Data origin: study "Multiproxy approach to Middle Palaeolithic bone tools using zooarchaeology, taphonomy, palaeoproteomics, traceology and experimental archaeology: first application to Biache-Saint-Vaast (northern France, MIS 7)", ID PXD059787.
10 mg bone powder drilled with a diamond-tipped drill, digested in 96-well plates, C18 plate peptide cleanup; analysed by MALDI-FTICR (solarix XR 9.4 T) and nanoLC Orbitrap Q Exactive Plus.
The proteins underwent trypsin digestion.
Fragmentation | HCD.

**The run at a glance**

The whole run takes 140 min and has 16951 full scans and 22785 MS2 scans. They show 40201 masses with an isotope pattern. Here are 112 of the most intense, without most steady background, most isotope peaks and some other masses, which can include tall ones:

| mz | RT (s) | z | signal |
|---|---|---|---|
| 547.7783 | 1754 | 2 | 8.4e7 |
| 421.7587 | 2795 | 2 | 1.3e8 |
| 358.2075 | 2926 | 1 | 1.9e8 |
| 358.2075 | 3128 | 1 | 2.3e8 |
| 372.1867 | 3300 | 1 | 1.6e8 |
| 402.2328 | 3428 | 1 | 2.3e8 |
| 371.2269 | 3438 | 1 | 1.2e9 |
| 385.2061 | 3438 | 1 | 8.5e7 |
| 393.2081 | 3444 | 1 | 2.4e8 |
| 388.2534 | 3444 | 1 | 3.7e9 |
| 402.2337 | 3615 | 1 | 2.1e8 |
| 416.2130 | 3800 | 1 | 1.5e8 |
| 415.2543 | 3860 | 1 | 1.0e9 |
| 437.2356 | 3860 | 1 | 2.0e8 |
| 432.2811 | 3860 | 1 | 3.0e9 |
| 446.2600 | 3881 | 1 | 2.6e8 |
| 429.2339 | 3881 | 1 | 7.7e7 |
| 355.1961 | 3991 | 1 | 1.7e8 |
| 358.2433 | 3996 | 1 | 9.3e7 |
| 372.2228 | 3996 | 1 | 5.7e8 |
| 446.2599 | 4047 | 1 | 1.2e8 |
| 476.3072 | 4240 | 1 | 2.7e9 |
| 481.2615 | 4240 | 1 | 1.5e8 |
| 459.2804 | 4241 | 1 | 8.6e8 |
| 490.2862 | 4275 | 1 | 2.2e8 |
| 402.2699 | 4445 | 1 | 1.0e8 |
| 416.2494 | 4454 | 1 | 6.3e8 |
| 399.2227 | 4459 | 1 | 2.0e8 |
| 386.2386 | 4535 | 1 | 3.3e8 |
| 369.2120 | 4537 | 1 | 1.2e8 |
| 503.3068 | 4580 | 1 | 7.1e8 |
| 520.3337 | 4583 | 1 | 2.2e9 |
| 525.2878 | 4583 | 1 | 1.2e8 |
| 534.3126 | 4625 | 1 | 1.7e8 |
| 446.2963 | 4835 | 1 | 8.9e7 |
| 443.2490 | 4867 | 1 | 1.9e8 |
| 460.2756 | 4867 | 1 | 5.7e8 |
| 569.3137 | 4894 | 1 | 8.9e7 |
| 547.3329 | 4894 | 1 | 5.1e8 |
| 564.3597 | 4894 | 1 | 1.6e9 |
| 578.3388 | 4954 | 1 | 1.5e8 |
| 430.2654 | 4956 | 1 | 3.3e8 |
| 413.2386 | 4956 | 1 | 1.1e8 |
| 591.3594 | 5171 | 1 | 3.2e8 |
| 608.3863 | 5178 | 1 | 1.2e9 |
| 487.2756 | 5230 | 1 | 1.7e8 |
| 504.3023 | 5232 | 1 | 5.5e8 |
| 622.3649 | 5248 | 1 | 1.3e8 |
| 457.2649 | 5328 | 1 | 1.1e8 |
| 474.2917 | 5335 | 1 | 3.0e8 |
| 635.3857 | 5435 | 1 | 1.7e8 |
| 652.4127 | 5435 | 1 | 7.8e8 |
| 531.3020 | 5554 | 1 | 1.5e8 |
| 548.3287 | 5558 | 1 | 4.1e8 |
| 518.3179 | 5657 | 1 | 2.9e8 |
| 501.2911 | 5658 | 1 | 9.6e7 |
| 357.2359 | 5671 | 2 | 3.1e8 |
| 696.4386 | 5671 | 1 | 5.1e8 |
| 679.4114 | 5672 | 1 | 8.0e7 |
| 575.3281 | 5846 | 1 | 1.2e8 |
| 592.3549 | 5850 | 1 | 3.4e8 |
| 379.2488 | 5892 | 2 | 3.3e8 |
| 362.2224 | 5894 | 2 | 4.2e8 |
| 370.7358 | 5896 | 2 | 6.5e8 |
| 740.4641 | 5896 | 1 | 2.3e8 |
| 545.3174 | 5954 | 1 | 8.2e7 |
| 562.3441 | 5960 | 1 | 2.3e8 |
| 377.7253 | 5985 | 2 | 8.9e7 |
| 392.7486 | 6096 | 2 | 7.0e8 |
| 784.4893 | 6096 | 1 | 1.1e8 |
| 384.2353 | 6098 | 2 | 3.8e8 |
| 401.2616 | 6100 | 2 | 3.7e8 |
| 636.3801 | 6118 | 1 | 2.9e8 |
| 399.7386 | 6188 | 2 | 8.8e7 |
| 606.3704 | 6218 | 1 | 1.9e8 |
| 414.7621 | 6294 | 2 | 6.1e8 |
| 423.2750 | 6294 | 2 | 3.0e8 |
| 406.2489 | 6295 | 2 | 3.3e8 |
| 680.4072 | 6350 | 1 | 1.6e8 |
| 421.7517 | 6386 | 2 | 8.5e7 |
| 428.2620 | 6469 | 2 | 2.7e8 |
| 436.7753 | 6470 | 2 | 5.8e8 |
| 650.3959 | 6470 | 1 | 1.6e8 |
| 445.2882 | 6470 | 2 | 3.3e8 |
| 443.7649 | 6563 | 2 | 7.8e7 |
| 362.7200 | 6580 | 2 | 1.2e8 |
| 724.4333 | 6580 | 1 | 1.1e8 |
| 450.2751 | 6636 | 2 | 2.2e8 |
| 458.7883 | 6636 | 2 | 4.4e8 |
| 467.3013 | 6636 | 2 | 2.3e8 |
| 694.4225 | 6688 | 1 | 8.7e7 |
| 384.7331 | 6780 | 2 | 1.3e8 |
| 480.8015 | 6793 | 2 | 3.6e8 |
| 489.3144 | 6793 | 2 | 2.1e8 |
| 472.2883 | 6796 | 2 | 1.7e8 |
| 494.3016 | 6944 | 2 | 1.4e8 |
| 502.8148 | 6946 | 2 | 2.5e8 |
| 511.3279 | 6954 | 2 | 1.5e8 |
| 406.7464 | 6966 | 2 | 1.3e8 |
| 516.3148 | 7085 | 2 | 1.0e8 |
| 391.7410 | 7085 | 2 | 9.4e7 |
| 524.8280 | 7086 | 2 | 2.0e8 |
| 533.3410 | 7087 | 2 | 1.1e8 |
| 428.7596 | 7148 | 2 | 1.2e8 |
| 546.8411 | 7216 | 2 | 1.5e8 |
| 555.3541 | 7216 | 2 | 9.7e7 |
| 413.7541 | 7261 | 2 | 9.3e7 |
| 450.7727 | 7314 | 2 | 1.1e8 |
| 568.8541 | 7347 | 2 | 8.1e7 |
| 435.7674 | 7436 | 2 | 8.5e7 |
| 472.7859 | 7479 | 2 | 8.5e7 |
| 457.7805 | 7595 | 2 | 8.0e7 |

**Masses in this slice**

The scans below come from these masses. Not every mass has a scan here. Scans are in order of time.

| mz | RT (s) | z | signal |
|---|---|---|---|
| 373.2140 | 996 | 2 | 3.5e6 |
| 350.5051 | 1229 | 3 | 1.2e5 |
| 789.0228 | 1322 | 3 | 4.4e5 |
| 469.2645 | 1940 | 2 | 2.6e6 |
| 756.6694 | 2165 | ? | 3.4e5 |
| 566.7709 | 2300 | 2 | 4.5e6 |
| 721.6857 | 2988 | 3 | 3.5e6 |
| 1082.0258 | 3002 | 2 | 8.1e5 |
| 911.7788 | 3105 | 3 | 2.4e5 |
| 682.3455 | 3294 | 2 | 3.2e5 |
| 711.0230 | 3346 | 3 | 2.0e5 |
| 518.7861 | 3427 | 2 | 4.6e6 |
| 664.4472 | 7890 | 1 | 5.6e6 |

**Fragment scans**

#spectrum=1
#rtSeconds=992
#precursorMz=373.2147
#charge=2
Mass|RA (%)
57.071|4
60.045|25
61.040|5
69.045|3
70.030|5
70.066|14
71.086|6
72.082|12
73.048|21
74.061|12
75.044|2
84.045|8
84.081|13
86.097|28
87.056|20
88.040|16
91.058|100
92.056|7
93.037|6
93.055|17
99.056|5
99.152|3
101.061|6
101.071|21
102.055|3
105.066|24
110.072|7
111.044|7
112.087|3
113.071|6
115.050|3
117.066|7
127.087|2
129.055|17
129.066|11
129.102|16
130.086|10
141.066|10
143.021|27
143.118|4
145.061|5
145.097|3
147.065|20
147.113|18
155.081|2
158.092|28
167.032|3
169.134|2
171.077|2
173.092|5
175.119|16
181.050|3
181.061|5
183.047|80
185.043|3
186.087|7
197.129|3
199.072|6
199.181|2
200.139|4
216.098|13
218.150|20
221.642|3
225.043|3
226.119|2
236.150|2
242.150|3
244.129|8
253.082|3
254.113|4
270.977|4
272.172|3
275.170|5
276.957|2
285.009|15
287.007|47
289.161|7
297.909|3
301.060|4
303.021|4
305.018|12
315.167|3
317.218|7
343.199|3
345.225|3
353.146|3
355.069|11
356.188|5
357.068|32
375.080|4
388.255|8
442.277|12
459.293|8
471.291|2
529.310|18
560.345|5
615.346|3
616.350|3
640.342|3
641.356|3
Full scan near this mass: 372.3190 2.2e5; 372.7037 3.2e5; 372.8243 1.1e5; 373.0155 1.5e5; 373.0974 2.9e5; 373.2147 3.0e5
Candidate sequences: {"NATAAVAK": "fairly high, 90%"}
Fragment annotation: 158.092 a2 | 87.056 a1 | 218.150 y2 | 147.113 y1 | 129.102 y1-H2O | 84.081 K-NH3 immonium | 74.061 T immonium | 72.082 V immonium | 130.086 y1-NH3 | 388.255 y4 | 459.293 y5 | 186.087 b2 | 317.218 y3 | 560.345 y6 | 200.139 y2-H2O

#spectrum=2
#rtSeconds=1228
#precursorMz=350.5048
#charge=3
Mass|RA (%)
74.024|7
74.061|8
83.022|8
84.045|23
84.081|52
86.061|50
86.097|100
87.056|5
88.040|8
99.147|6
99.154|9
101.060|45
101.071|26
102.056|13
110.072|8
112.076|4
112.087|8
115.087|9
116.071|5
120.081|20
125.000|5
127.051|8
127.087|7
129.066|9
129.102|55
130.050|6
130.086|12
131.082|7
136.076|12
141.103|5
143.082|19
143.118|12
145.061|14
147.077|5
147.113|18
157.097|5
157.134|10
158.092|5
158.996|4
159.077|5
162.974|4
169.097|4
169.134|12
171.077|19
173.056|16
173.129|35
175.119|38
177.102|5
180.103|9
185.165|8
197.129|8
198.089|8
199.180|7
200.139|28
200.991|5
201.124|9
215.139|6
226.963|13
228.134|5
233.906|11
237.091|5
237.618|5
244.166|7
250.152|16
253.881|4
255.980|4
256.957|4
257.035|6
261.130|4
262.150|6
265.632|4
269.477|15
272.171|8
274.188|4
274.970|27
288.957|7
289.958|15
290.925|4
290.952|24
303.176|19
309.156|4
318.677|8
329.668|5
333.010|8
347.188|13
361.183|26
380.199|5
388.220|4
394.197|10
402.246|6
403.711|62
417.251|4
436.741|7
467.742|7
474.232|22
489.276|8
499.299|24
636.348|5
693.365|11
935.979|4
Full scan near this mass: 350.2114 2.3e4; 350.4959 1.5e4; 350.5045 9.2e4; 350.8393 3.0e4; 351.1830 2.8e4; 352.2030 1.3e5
Candidate sequences: {"DGAP(ox)GFKGER": "fairly high, 90%"}
Fragment annotation: 403.711 y7 2+ | 84.081 K-NH3 immonium | 175.119 y1 | 361.183 y3 | 84.045 E-H2O immonium | 120.081 F immonium | 173.056 b2 | 269.477 y7 3+ | 145.061 a2 | 347.188 y6 2+ | 102.056 E immonium | 693.365 y6 | 112.087 R-NH3 immonium | 88.040 a1 | 318.677 y5 2+ | 489.276 y4 | 467.742 y9 2+ | 636.348 y5 | 158.092 y1-NH3

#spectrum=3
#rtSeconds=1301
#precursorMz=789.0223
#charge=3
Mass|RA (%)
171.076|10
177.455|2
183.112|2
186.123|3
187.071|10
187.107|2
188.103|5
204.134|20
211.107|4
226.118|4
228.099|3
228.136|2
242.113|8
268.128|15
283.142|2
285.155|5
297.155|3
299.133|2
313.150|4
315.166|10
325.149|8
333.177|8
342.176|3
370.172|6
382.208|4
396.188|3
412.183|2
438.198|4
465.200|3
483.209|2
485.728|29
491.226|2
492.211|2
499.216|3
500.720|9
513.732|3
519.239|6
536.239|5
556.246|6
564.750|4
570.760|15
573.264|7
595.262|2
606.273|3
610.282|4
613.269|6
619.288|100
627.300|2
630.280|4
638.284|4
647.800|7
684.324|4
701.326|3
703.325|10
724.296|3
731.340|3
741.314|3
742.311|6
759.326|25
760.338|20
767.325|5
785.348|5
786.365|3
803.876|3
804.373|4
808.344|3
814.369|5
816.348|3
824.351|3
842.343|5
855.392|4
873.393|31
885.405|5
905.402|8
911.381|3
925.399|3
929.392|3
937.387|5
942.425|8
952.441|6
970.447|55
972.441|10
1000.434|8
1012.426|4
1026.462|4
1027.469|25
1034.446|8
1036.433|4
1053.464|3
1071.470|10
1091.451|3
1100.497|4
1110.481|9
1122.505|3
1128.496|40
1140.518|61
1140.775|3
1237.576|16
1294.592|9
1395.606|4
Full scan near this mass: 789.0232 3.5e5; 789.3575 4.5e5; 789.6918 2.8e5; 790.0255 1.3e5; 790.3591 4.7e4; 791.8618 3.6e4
Candidate sequences: {"GESGNKGEP(ox)GAAGPP(ox)GPP(ox)GPSGEEGK": "medium, 75%", "other": "very low, 25%"}
Fragment annotation: 619.288 y13 2+ | 1140.518 y12 | 970.447 y10 | 1128.496 b13 | 873.393 y9 | 485.728 y10 2+ | 1027.469 y11 | 759.326 b8 | 204.134 y2 | 760.338 y8 | 1237.576 y13 | 570.760 y12 2+ | 268.128 int GPP(ox) | 972.441 a11 | 703.325 y7 | 315.166 y3-H2O | 171.076 int P(ox)G | 1071.470 b12 | 187.071 b2 | 1294.592 y14 | 500.720 b11 2+ | 1110.481 b13-H2O | 242.113 int P(ox)GA | 1000.434 b11 | 333.177 y3 | 325.149 int GPP(ox)G | 573.264 b6 | 647.800 y14 2+ | 370.172 int P(ox)GAAG | 519.239 y5 | 613.269 b14 2+ | 536.239 b12 2+ | 564.750 b13 2+ | 211.107 int PP(ox) | 630.280 b7 | 226.118 int AGP | 804.373 y18 2+ isotope | 313.150 int P(ox)GAA | 855.392 y9-H2O | 610.282 y13-H2O 2+ | 1395.606 b16 | 1100.497 a13 | 438.198 int P(ox)GPP(ox)G | 803.876 y18 2+ | 929.392 b10 | 1122.505 y12-H2O | 1053.464 b12-H2O | 465.200 b10 2+ | 606.273 y6 | 186.123 y2-H2O | 741.314 b8-H2O | 911.381 b10-H2O | 297.155 int AAGP | 412.183 int P(ox)GPSG | 299.133 int GPSG | 492.211 b11-NH3 2+ | 183.112 int PP(ox)-CO | 187.107 y2-NH3

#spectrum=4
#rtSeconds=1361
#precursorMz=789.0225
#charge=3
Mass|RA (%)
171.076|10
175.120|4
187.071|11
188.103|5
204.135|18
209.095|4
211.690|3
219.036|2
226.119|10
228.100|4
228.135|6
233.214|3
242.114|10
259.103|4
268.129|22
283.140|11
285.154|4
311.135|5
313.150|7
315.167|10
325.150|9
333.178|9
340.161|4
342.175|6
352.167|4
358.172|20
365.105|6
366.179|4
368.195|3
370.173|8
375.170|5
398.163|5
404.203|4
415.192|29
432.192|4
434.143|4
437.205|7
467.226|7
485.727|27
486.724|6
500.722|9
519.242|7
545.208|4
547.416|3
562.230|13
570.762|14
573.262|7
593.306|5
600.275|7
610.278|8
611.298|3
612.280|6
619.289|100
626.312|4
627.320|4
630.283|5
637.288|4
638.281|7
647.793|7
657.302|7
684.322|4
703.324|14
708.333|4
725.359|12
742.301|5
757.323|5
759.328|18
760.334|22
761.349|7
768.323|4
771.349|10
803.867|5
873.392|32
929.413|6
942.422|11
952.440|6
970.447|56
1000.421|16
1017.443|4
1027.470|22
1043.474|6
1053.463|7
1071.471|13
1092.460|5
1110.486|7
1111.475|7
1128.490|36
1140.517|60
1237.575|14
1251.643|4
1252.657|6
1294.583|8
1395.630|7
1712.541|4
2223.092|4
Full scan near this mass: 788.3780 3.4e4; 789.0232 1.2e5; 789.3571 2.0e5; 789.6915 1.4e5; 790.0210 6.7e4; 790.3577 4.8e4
Candidate sequences: {"GESGNKGEP(ox)GAAGPP(ox)GPP(ox)GPSGEEGK": "medium, 70%", "other": "very low, 30%"}
Fragment annotation: 619.289 y13 2+ | 1140.517 y12 | 970.447 y10 | 1128.490 b13 | 873.392 y9 | 485.727 y10 2+ | 268.129 int GPP(ox) | 1027.470 y11 | 204.135 y2 | 759.328 b8 | 1000.421 b11 | 570.762 y12 2+ | 1237.575 y13 | 703.324 y7 | 1071.471 b12 | 187.071 b2 | 242.114 int P(ox)GA | 315.167 y3-H2O | 171.076 int P(ox)G | 226.119 int AGP | 325.150 int GPP(ox)G | 333.178 y3 | 500.722 b11 2+ | 370.173 int P(ox)GAAG | 610.278 y13-H2O 2+ | 1294.583 y14 | 1111.475 b13-NH3 | 1110.486 b13-H2O | 467.226 int P(ox)GAAGP | 313.150 int P(ox)GAA | 1395.630 b16 | 647.793 y14 2+ | 437.205 y9 2+ | 1053.463 b12-H2O | 519.242 y5 | 573.262 b6 | 612.280 b7-H2O | 1043.474 a12 | 952.440 b22 2+ | 630.283 b7 | 803.867 y18 2+ | 742.301 b8-NH3 | 352.167 y7 2+ | 259.103 int SGN

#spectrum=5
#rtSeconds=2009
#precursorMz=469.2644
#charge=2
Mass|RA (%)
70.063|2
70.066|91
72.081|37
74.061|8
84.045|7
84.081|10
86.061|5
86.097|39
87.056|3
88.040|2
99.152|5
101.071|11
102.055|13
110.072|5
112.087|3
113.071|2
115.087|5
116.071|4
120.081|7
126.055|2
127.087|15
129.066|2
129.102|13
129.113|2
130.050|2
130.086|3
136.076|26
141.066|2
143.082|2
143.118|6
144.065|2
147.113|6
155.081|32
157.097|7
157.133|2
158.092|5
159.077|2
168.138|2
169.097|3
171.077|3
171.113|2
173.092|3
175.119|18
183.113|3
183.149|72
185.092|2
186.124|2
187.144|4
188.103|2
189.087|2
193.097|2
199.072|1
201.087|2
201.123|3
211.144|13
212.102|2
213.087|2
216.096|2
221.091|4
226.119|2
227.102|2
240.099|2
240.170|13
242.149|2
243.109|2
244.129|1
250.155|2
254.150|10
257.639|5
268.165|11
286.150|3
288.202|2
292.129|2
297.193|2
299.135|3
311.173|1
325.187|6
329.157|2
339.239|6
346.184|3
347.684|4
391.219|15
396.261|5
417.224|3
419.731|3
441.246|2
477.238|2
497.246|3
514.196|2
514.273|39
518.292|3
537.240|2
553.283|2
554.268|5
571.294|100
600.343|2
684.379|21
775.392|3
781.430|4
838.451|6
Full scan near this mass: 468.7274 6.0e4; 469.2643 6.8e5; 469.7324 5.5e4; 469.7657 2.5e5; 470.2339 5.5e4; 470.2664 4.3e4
Candidate sequences: {"VGPIGPAGNR": "high, 99%"}
Fragment annotation: 571.294 y6 | 70.066 P immonium | 183.149 int PI-CO | 86.097 L/I immonium | 514.273 y5 | 72.081 V immonium | 155.081 int GP | 684.379 y7 | 175.119 y1 | 391.219 y8 2+ | 127.087 int GP-CO | 211.144 int PI | 129.102 a2 | 101.071 int AG-CO | 268.165 int GPI | 254.150 b3 | 157.097 b2 | 325.187 int GPIG | 838.451 y9 | 143.118 int IG-CO | 257.639 y5 2+ | 554.268 y6-NH3 | 158.092 y1-NH3 | 781.430 y8 | 112.087 R-NH3 immonium | 419.731 y9 2+ | 87.056 N immonium | 346.184 y3 | 497.246 y5-NH3 | 417.224 y4 | 286.150 y6 2+ | 169.097 int PA | 129.066 int AG | 226.119 int GPA | 171.113 int IG | 243.109 int AGN | 329.157 y3-NH3 | 129.113 R immonium

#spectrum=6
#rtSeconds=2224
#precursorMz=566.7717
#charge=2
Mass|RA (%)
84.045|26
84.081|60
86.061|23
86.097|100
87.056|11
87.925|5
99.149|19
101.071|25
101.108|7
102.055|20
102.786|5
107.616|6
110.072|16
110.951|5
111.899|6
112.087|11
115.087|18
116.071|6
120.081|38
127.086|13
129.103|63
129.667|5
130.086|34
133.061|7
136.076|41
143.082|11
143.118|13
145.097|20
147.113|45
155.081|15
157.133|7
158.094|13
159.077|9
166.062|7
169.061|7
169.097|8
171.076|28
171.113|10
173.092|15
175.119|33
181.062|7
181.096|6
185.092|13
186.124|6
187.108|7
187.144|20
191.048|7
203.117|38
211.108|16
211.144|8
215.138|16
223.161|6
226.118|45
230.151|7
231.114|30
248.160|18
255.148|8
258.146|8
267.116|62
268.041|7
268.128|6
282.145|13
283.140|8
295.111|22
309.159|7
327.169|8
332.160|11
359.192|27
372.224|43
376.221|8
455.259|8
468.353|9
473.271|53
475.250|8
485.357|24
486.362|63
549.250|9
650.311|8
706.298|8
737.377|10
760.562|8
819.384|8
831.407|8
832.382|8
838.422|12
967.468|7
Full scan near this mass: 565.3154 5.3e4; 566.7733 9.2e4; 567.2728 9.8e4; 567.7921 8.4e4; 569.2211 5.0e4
Candidate sequences: {"M(ox)FTTYPQTK": "high, 99%"}
Fragment annotation: 129.103 y1-H2O | 267.116 a2 | 84.081 K-NH3 immonium | 473.271 y4 | 147.113 y1 | 136.076 Y immonium | 120.081 F immonium | 130.086 y1-NH3 | 231.114 b2-CH4SO | 359.192 y3-NH3 | 84.045 Q-NH3 immonium | 101.071 Q immonium | 295.111 b2 | 248.160 y2 | 838.422 y7 | 332.160 b3-CH4SO | 737.377 y6 | 455.259 y4-H2O | 327.169 int PQT | 376.221 y3 | 230.151 y2-H2O | 101.108 K immonium

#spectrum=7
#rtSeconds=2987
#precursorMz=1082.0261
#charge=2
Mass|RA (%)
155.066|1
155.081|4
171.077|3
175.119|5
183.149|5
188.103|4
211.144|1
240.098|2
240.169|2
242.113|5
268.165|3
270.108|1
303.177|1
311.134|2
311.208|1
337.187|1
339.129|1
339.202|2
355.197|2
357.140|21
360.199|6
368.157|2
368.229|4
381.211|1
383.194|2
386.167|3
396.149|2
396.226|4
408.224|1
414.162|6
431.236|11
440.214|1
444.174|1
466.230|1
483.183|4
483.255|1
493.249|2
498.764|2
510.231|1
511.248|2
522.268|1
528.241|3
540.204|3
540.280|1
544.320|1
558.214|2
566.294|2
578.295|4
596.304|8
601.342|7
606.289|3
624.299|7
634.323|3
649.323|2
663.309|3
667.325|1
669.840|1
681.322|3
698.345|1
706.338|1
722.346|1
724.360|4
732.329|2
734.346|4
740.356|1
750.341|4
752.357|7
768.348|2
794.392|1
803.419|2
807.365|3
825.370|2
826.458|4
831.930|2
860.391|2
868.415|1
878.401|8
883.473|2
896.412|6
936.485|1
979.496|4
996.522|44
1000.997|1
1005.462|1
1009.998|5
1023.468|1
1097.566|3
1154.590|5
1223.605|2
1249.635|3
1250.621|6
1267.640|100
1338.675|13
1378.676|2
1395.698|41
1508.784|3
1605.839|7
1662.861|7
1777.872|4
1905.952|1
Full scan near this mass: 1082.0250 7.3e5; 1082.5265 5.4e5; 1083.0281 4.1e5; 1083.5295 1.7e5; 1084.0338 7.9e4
Candidate sequences: {"GSP(ox)GADGPIGAP(ox)GTP(ox)GPQGIAGQR": "medium, 75%", "other": "very low, 25%"}
Fragment annotation: 1267.640 y13 | 996.522 y10 | 1395.698 y15 | 357.140 int P(ox)GAD | 1338.675 y14 | 431.236 y4 | 878.401 b11-H2O | 1662.861 y18 | 1605.839 y17 | 601.342 y6 | 360.199 y3 | 414.162 int P(ox)GADG | 1250.621 y13-NH3 | 896.412 b11 | 242.113 int P(ox)GA | 1154.590 y12 | 175.119 y1 | 183.149 int PI-CO | 1009.998 y22 2+ | 750.341 b9-H2O | 826.458 y8 | 483.183 b6-H2O | 979.496 y10-NH3 | 396.226 int PQGI | 155.081 int GP | 1777.872 y19 | 171.077 int P(ox)G | 634.323 y13 2+ | 1249.635 y13-H2O | 540.204 b7-H2O | 1097.566 y11 | 268.165 int GPI | 1508.784 y16 | 807.365 b10-H2O | 386.167 b5 | 339.202 int PIGA | 768.348 b9 | 883.473 y9 | 558.214 b7 | 831.930 y18 2+ | 368.157 b5-H2O | 803.419 y17 2+ | 825.370 b10 | 355.197 int IGAP(ox) | 1378.676 y15-NH3 | 240.098 b3-H2O | 383.194 int DGPI | 566.294 int P(ox)GPQGI | 1905.952 y21 | 270.108 int DGP | 1000.997 y22-H2O 2+ | 211.144 int PI | 868.415 a11 | 669.840 y14 2+ | 303.177 y2 | 698.345 y15 2+ | 740.356 a9 | 544.320 y5

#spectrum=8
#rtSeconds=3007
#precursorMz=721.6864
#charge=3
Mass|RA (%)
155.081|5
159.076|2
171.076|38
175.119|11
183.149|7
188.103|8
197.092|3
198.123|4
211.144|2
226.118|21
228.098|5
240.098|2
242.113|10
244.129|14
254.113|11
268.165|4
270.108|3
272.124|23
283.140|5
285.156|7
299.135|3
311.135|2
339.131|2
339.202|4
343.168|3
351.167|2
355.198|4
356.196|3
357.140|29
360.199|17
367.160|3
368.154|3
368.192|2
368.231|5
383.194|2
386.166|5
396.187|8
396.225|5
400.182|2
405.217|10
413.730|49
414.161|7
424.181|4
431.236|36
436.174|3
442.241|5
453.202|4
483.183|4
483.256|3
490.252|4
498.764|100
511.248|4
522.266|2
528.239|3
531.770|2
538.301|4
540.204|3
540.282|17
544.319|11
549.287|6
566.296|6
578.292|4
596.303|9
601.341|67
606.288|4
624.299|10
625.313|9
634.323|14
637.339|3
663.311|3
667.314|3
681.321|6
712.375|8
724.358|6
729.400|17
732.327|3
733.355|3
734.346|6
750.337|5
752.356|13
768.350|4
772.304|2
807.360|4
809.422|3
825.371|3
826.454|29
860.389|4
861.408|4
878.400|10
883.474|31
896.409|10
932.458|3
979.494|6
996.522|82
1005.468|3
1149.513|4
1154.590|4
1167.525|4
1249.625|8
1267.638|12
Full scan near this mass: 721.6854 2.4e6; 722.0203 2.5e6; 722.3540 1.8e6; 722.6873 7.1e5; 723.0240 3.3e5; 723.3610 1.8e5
Candidate sequences: {"GSP(ox)GADGPIGAP(ox)GTP(ox)GPQGIAGQR": "low, 60%", "other": "low, 40%"}
Fragment annotation: 498.764 y10 2+ | 996.522 y10 | 601.341 y6 | 413.730 y8 2+ | 171.076 int P(ox)G | 431.236 y4 | 883.474 y9 | 826.454 y8 | 357.140 int P(ox)GAD | 272.124 int P(ox)GT | 226.118 int PQ | 360.199 y3 | 729.400 y7 | 540.282 y11-H2O 2+ | 634.323 y13 2+ | 1267.638 y13 | 544.319 y5 | 254.113 int P(ox)GT-H2O | 175.119 y1 | 878.400 b11-H2O | 405.217 y8-NH3 2+ | 896.409 b11 | 242.113 int P(ox)GA | 625.313 y13-H2O 2+ | 712.375 y7-NH3 | 396.187 int P(ox)GPQ | 1249.625 y13-H2O | 414.161 int P(ox)GADG | 183.149 int PI-CO | 549.287 y11 2+ | 566.296 int P(ox)GPQGI | 979.494 y10-NH3 | 283.140 int GPQ | 442.241 y9 2+ | 396.225 int PQGI | 155.081 int GP | 750.337 b9-H2O | 386.166 b5 | 490.252 y10-NH3 2+ | 1154.590 y12 | 268.165 int GPI | 339.202 int PIGA | 768.350 b9 | 483.183 b6-H2O | 355.198 int IGAP(ox) | 1167.525 b14 | 807.360 b10-H2O | 198.123 int PQ-CO | 1149.513 b14-H2O | 368.154 b5-H2O | 270.108 int DGP | 540.204 b7-H2O | 809.422 y8-NH3 | 825.371 b10 | 299.135 int GAP(ox)G | 343.168 y3-NH3 | 240.098 b3-H2O | 383.194 int DGPI | 211.144 int PI | 159.076 int GT

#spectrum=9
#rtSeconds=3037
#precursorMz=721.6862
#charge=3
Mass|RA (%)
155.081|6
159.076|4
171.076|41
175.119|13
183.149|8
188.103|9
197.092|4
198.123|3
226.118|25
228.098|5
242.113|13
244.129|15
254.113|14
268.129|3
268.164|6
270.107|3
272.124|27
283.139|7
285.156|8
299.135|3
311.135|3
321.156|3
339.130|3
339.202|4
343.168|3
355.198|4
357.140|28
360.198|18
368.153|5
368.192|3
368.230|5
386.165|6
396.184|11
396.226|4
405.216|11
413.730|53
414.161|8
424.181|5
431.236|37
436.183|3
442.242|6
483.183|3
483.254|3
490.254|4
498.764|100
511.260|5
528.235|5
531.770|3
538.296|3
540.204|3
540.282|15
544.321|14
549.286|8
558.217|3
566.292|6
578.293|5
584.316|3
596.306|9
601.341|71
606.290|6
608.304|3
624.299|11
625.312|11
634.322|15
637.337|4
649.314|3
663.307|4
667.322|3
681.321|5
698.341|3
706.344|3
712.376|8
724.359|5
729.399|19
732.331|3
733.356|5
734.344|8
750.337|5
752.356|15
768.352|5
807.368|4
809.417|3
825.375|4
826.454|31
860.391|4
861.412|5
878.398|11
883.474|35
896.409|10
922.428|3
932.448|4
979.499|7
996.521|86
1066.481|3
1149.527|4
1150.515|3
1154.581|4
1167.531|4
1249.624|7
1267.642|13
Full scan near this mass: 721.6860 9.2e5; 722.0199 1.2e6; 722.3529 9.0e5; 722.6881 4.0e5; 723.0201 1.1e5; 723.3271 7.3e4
Candidate sequences: {"GSP(ox)GADGPIGAP(ox)GTP(ox)GPQGIAGQR": "low, 50%", "other": "low, 50%"}
Fragment annotation: 498.764 y10 2+ | 996.521 y10 | 601.341 y6 | 413.730 y8 2+ | 171.076 int P(ox)G | 431.236 y4 | 883.474 y9 | 826.454 y8 | 357.140 int P(ox)GAD | 272.124 int P(ox)GT | 226.118 int PQ | 729.399 y7 | 360.198 y3 | 634.322 y13 2+ | 540.282 y11-H2O 2+ | 254.113 int P(ox)GT-H2O | 544.321 y5 | 242.113 int P(ox)GA | 1267.642 y13 | 175.119 y1 | 405.216 y8-NH3 2+ | 878.398 b11-H2O | 625.312 y13-H2O 2+ | 896.409 b11 | 414.161 int P(ox)GADG | 549.286 y11 2+ | 712.376 y7-NH3 | 1249.624 y13-H2O | 283.139 int GPQ | 979.499 y10-NH3 | 155.081 int GP | 268.164 int GPI | 442.242 y9 2+ | 566.292 int P(ox)GPQGI | 386.165 b5 | 750.337 b9-H2O | 368.153 b5-H2O | 768.352 b9 | 355.198 int IGAP(ox) | 339.202 int PIGA | 1154.581 y12 | 396.226 int PQGI | 159.076 int GT | 490.254 y10-NH3 2+ | 1167.531 b14 | 825.375 b10 | 1149.527 b14-H2O | 807.368 b10-H2O | 540.204 b7-H2O | 198.123 int PQ-CO | 268.129 int P(ox)GP | 558.217 b7 | 1066.481 b13 | 270.107 int DGP | 299.135 int GAP(ox)G | 483.183 b6-H2O | 584.316 y6-NH3

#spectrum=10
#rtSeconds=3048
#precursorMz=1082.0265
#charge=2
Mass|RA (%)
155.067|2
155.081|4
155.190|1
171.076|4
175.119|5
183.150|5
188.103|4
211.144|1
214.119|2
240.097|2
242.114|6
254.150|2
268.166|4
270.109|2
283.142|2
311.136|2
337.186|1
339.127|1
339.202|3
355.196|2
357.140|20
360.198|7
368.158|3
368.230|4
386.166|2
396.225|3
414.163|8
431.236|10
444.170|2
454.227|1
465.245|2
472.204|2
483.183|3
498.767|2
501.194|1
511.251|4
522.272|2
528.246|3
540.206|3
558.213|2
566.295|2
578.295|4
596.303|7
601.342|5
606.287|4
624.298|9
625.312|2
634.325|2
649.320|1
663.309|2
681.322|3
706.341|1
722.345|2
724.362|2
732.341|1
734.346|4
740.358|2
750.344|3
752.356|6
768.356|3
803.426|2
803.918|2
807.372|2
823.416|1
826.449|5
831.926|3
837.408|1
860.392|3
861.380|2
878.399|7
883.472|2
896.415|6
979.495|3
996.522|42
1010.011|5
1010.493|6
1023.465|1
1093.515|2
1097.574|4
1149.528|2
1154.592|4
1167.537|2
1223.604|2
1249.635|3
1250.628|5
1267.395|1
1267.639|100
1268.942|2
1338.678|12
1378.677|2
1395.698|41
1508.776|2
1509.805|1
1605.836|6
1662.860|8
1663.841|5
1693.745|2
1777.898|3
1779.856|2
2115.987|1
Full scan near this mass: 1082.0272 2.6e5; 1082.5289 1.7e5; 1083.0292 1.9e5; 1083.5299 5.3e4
Candidate sequences: {"GSP(ox)GADGPIGAP(ox)GTP(ox)GPQGIAGQR": "medium, 70%", "other": "very low, 30%"}
Fragment annotation: 1267.639 y13 | 996.522 y10 | 1395.698 y15 | 357.140 int P(ox)GAD | 1338.678 y14 | 431.236 y4 | 1662.860 y18 | 414.163 int P(ox)GADG | 878.399 b11-H2O | 360.198 y3 | 242.114 int P(ox)GA | 896.415 b11 | 1605.836 y17 | 1250.628 y13-NH3 | 1010.011 y22 2+ | 183.150 int PI-CO | 601.342 y6 | 175.119 y1 | 826.449 y8 | 1097.574 y11 | 171.076 int P(ox)G | 155.081 int GP | 268.166 int GPI | 1154.592 y12 | 979.495 y10-NH3 | 540.206 b7-H2O | 1249.635 y13-H2O | 1777.898 y19 | 831.926 y18 2+ | 750.344 b9-H2O | 396.225 int PQGI | 768.356 b9 | 483.183 b6-H2O | 339.202 int PIGA | 368.158 b5-H2O | 1508.776 y16 | 803.426 y17 2+ | 883.472 y9 | 625.312 y13-H2O 2+ | 1378.677 y15-NH3 | 634.325 y13 2+ | 270.109 int DGP | 1167.537 b14 | 386.166 b5 | 807.372 b10-H2O | 558.213 b7 | 240.097 b3-H2O | 566.295 int P(ox)GPQGI | 355.196 int IGAP(ox) | 740.358 a9 | 283.142 int GPQ | 1149.528 b14-H2O | 823.416 y18-NH3 2+ | 501.194 b6 | 211.144 int PI

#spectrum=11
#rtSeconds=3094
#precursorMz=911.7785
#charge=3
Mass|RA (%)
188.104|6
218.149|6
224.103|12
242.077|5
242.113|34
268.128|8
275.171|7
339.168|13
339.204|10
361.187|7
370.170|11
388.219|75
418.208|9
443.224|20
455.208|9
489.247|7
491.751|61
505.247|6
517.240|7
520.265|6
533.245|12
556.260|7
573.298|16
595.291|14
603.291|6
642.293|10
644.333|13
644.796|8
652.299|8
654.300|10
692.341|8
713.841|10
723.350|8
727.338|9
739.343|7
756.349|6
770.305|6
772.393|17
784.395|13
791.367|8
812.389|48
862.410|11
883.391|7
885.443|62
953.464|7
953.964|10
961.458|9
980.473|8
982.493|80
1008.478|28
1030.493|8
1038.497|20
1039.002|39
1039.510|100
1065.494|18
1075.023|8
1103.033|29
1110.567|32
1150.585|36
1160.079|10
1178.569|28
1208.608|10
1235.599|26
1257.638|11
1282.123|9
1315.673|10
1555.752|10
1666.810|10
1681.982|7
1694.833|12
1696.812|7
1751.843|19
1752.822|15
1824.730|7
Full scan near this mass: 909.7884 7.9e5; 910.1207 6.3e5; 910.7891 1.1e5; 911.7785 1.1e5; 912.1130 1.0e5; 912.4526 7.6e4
Candidate sequences: {"GIP(ox)GERGEP(ox)GPVGPSGFAGPP(ox)GAAGQP(ox)GAK": "low, 50%", "GIP(ox)GERGEPGP(ox)VGPSGFAGPP(ox)GAAGQP(ox)GAK": "very low, 15%", "other": "very low, 35%"}
The doubt is over which residue is modified.
Fragment annotation under the best match: 1039.510 y12 | 982.493 y11 | 388.219 y4 | 885.443 y10 | 491.751 y11 2+ | 812.389 b8 | 1150.585 a12 | 242.113 int QP(ox) | 1110.567 y13 | 1178.569 b12 | 1235.599 b13 | 443.224 y10 2+ | 1751.843 b19 | 772.393 y9 | 573.298 y6 | 784.395 a8 | 339.168 int AGPP(ox) | 644.333 y7 | 1694.833 b18 | 370.170 int AGQP(ox) | 1257.638 y14 | 1666.810 a18 | 1555.752 y18 | 1282.123 y28 2+ | 692.341 y16-H2O 2+ | 268.128 int P(ox)GP | 517.240 int PSGFAG | 275.171 y3 | 218.149 y2 | 520.265 y12 2+

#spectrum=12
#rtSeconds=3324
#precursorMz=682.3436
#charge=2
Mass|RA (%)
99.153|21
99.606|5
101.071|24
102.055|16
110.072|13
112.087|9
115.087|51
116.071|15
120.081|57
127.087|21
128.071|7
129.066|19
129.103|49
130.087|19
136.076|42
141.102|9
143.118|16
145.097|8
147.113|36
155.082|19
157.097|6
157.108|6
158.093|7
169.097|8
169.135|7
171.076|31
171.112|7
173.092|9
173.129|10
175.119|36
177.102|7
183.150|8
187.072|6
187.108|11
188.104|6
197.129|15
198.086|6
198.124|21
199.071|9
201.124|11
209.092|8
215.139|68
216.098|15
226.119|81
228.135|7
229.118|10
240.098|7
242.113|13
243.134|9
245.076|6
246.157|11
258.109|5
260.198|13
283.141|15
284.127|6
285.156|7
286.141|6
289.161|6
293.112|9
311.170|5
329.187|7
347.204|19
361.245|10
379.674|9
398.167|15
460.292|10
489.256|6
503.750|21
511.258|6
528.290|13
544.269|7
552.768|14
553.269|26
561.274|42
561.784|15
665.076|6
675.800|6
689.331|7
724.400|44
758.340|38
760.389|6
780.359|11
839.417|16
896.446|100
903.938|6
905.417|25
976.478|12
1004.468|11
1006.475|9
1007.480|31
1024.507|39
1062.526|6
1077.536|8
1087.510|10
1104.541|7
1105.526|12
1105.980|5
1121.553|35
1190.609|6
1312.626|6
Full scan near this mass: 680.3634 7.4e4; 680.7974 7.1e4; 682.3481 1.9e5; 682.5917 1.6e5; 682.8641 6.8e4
Candidate sequences: {"EIPQGDYTITAR": "high, 99%"}
Fragment annotation: 896.446 y8 | 215.139 a2 | 724.400 y6 | 136.076 Y immonium | 1024.507 y9 | 175.119 y1 | 1121.553 y10 | 1007.480 y9-NH3 | 101.071 Q immonium | 503.750 y9-H2O 2+ | 347.204 y3 | 102.055 a1 | 839.417 y7 | 398.167 int PQGD | 283.141 int PQG | 552.768 y10-NH3 2+ | 246.157 y2 | 460.292 y4 | 112.087 R-NH3 immonium | 243.134 b2 | 1104.541 y10-NH3 | 158.093 y1-NH3 | 157.108 y1-H2O

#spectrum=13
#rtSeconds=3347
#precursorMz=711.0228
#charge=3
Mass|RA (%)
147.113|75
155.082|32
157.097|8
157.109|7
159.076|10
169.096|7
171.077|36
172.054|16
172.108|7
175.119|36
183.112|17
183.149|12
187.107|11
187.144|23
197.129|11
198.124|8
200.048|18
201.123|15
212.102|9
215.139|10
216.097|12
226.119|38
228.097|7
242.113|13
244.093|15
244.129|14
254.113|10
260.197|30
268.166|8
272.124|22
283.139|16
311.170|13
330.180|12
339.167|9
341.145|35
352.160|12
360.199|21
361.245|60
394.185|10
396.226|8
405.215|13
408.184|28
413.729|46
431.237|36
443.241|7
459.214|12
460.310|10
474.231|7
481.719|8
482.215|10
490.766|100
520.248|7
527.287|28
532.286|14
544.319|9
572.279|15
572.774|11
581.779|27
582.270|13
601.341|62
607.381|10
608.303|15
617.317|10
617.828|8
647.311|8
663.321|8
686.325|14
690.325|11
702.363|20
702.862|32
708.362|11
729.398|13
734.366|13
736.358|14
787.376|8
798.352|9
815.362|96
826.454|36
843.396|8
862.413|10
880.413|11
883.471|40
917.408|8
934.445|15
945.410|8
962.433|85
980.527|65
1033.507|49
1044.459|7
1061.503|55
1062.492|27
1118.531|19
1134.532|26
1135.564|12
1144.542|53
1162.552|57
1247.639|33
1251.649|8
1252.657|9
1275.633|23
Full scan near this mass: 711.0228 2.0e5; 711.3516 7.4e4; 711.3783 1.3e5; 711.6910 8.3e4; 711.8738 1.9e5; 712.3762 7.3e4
Candidate sequences: {"GSPGADGPIGAP(ox)GTPGPQGIAGQR": "low, 40%", "other": "low, 60%"}
Fragment annotation: 490.766 y10 2+ | 980.527 y10 | 601.341 y6 | 413.729 y8 2+ | 883.471 y9 | 226.119 int PGA | 826.454 y8 | 431.237 y4 | 175.119 y1 | 341.145 int PGAD | 272.124 int P(ox)GT | 360.199 y3 | 283.139 int GPQ | 244.093 int GAD | 532.286 y11-H2O 2+ | 729.398 y7 | 405.215 y8-NH3 2+ | 242.113 b3 | 352.160 b5-H2O | 880.413 b11 | 254.113 int P(ox)GT-H2O | 617.317 y13-H2O 2+ | 862.413 b11-H2O | 1252.657 y13 isotope | 544.319 y5 | 268.166 int GPI | 1251.649 y13 | 396.226 int PQGI | 157.109 y1-H2O

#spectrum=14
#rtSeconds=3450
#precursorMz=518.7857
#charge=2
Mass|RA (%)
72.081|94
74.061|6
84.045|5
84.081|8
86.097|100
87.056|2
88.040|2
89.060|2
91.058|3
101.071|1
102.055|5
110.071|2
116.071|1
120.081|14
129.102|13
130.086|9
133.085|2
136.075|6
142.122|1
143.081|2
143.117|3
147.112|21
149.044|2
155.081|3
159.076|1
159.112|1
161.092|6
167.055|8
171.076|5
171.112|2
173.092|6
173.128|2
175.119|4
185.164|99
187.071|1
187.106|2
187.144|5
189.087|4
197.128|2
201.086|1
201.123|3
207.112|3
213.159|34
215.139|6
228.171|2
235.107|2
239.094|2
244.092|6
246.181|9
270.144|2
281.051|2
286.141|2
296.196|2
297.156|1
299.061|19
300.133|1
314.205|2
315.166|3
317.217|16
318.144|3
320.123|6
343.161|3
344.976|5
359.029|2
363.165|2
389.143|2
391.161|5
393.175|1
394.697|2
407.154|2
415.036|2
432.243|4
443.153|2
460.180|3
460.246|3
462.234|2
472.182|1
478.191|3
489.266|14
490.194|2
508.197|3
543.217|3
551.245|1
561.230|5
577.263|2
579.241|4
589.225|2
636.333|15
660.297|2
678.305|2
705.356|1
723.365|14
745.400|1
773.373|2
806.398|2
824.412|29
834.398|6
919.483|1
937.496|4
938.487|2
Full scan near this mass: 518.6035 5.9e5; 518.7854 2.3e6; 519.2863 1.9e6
Candidate sequences: {"VLTSFGDAVK": "high, 99%"}
Fragment annotation: 86.097 L/I immonium | 185.164 a2 | 72.081 V immonium | 213.159 b2 | 824.412 y8 | 147.112 y1 | 317.217 y3 | 636.333 y6 | 489.266 y5 | 120.081 F immonium | 723.365 y7 | 129.102 y1-H2O | 130.086 y1-NH3 | 246.181 y2 | 84.081 K-NH3 immonium | 215.139 int LT | 74.061 T immonium | 161.092 int TS-CO | 244.092 int GDA | 320.123 int FGD | 391.161 int FGDA | 171.076 int TS-H2O | 187.144 int LT-CO | 189.087 int TS | 432.243 y4 | 937.496 y9 | 460.246 y9-H2O 2+ | 343.161 int GDAV | 143.117 int AV-CO | 207.112 int SF-CO | 407.154 int SFGD | 235.107 int SF | 806.398 y8-H2O | 314.205 b3 | 296.196 b3-H2O | 88.040 D immonium | 197.128 int LT-H2O | 171.112 int AV | 773.373 b8-H2O | 286.141 int DAV | 228.171 y2-H2O | 159.076 int DA-CO | 919.483 y9-H2O | 393.175 int TSFG | 187.071 int DA | 705.356 y7-H2O

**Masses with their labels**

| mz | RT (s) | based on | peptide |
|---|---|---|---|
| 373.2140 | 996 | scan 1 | NATAAVAK |
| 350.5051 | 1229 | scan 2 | DGAP(ox)GFKGER |
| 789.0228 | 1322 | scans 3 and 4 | GESGNKGEP(ox)GAAGPP(ox)GPP(ox)GPSGEEGK (uncertain) |
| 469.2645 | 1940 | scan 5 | VGPIGPAGNR |
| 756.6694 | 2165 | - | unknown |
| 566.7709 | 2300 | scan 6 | M(ox)FTTYPQTK |
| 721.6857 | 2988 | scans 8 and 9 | GSP(ox)GADGPIGAP(ox)GTP(ox)GPQGIAGQR (uncertain) |
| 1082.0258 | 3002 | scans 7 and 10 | GSP(ox)GADGPIGAP(ox)GTP(ox)GPQGIAGQR (uncertain) |
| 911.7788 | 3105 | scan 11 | GIP(ox)GERGEP(ox)GPVGPSGFAGPP(ox)GAAGQP(ox)GAK (uncertain) |
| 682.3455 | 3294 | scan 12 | EIPQGDYTITAR |
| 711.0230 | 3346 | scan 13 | GSPGADGPIGAP(ox)GTPGPQGIAGQR (only a guess) |
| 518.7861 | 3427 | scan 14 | VLTSFGDAVK |
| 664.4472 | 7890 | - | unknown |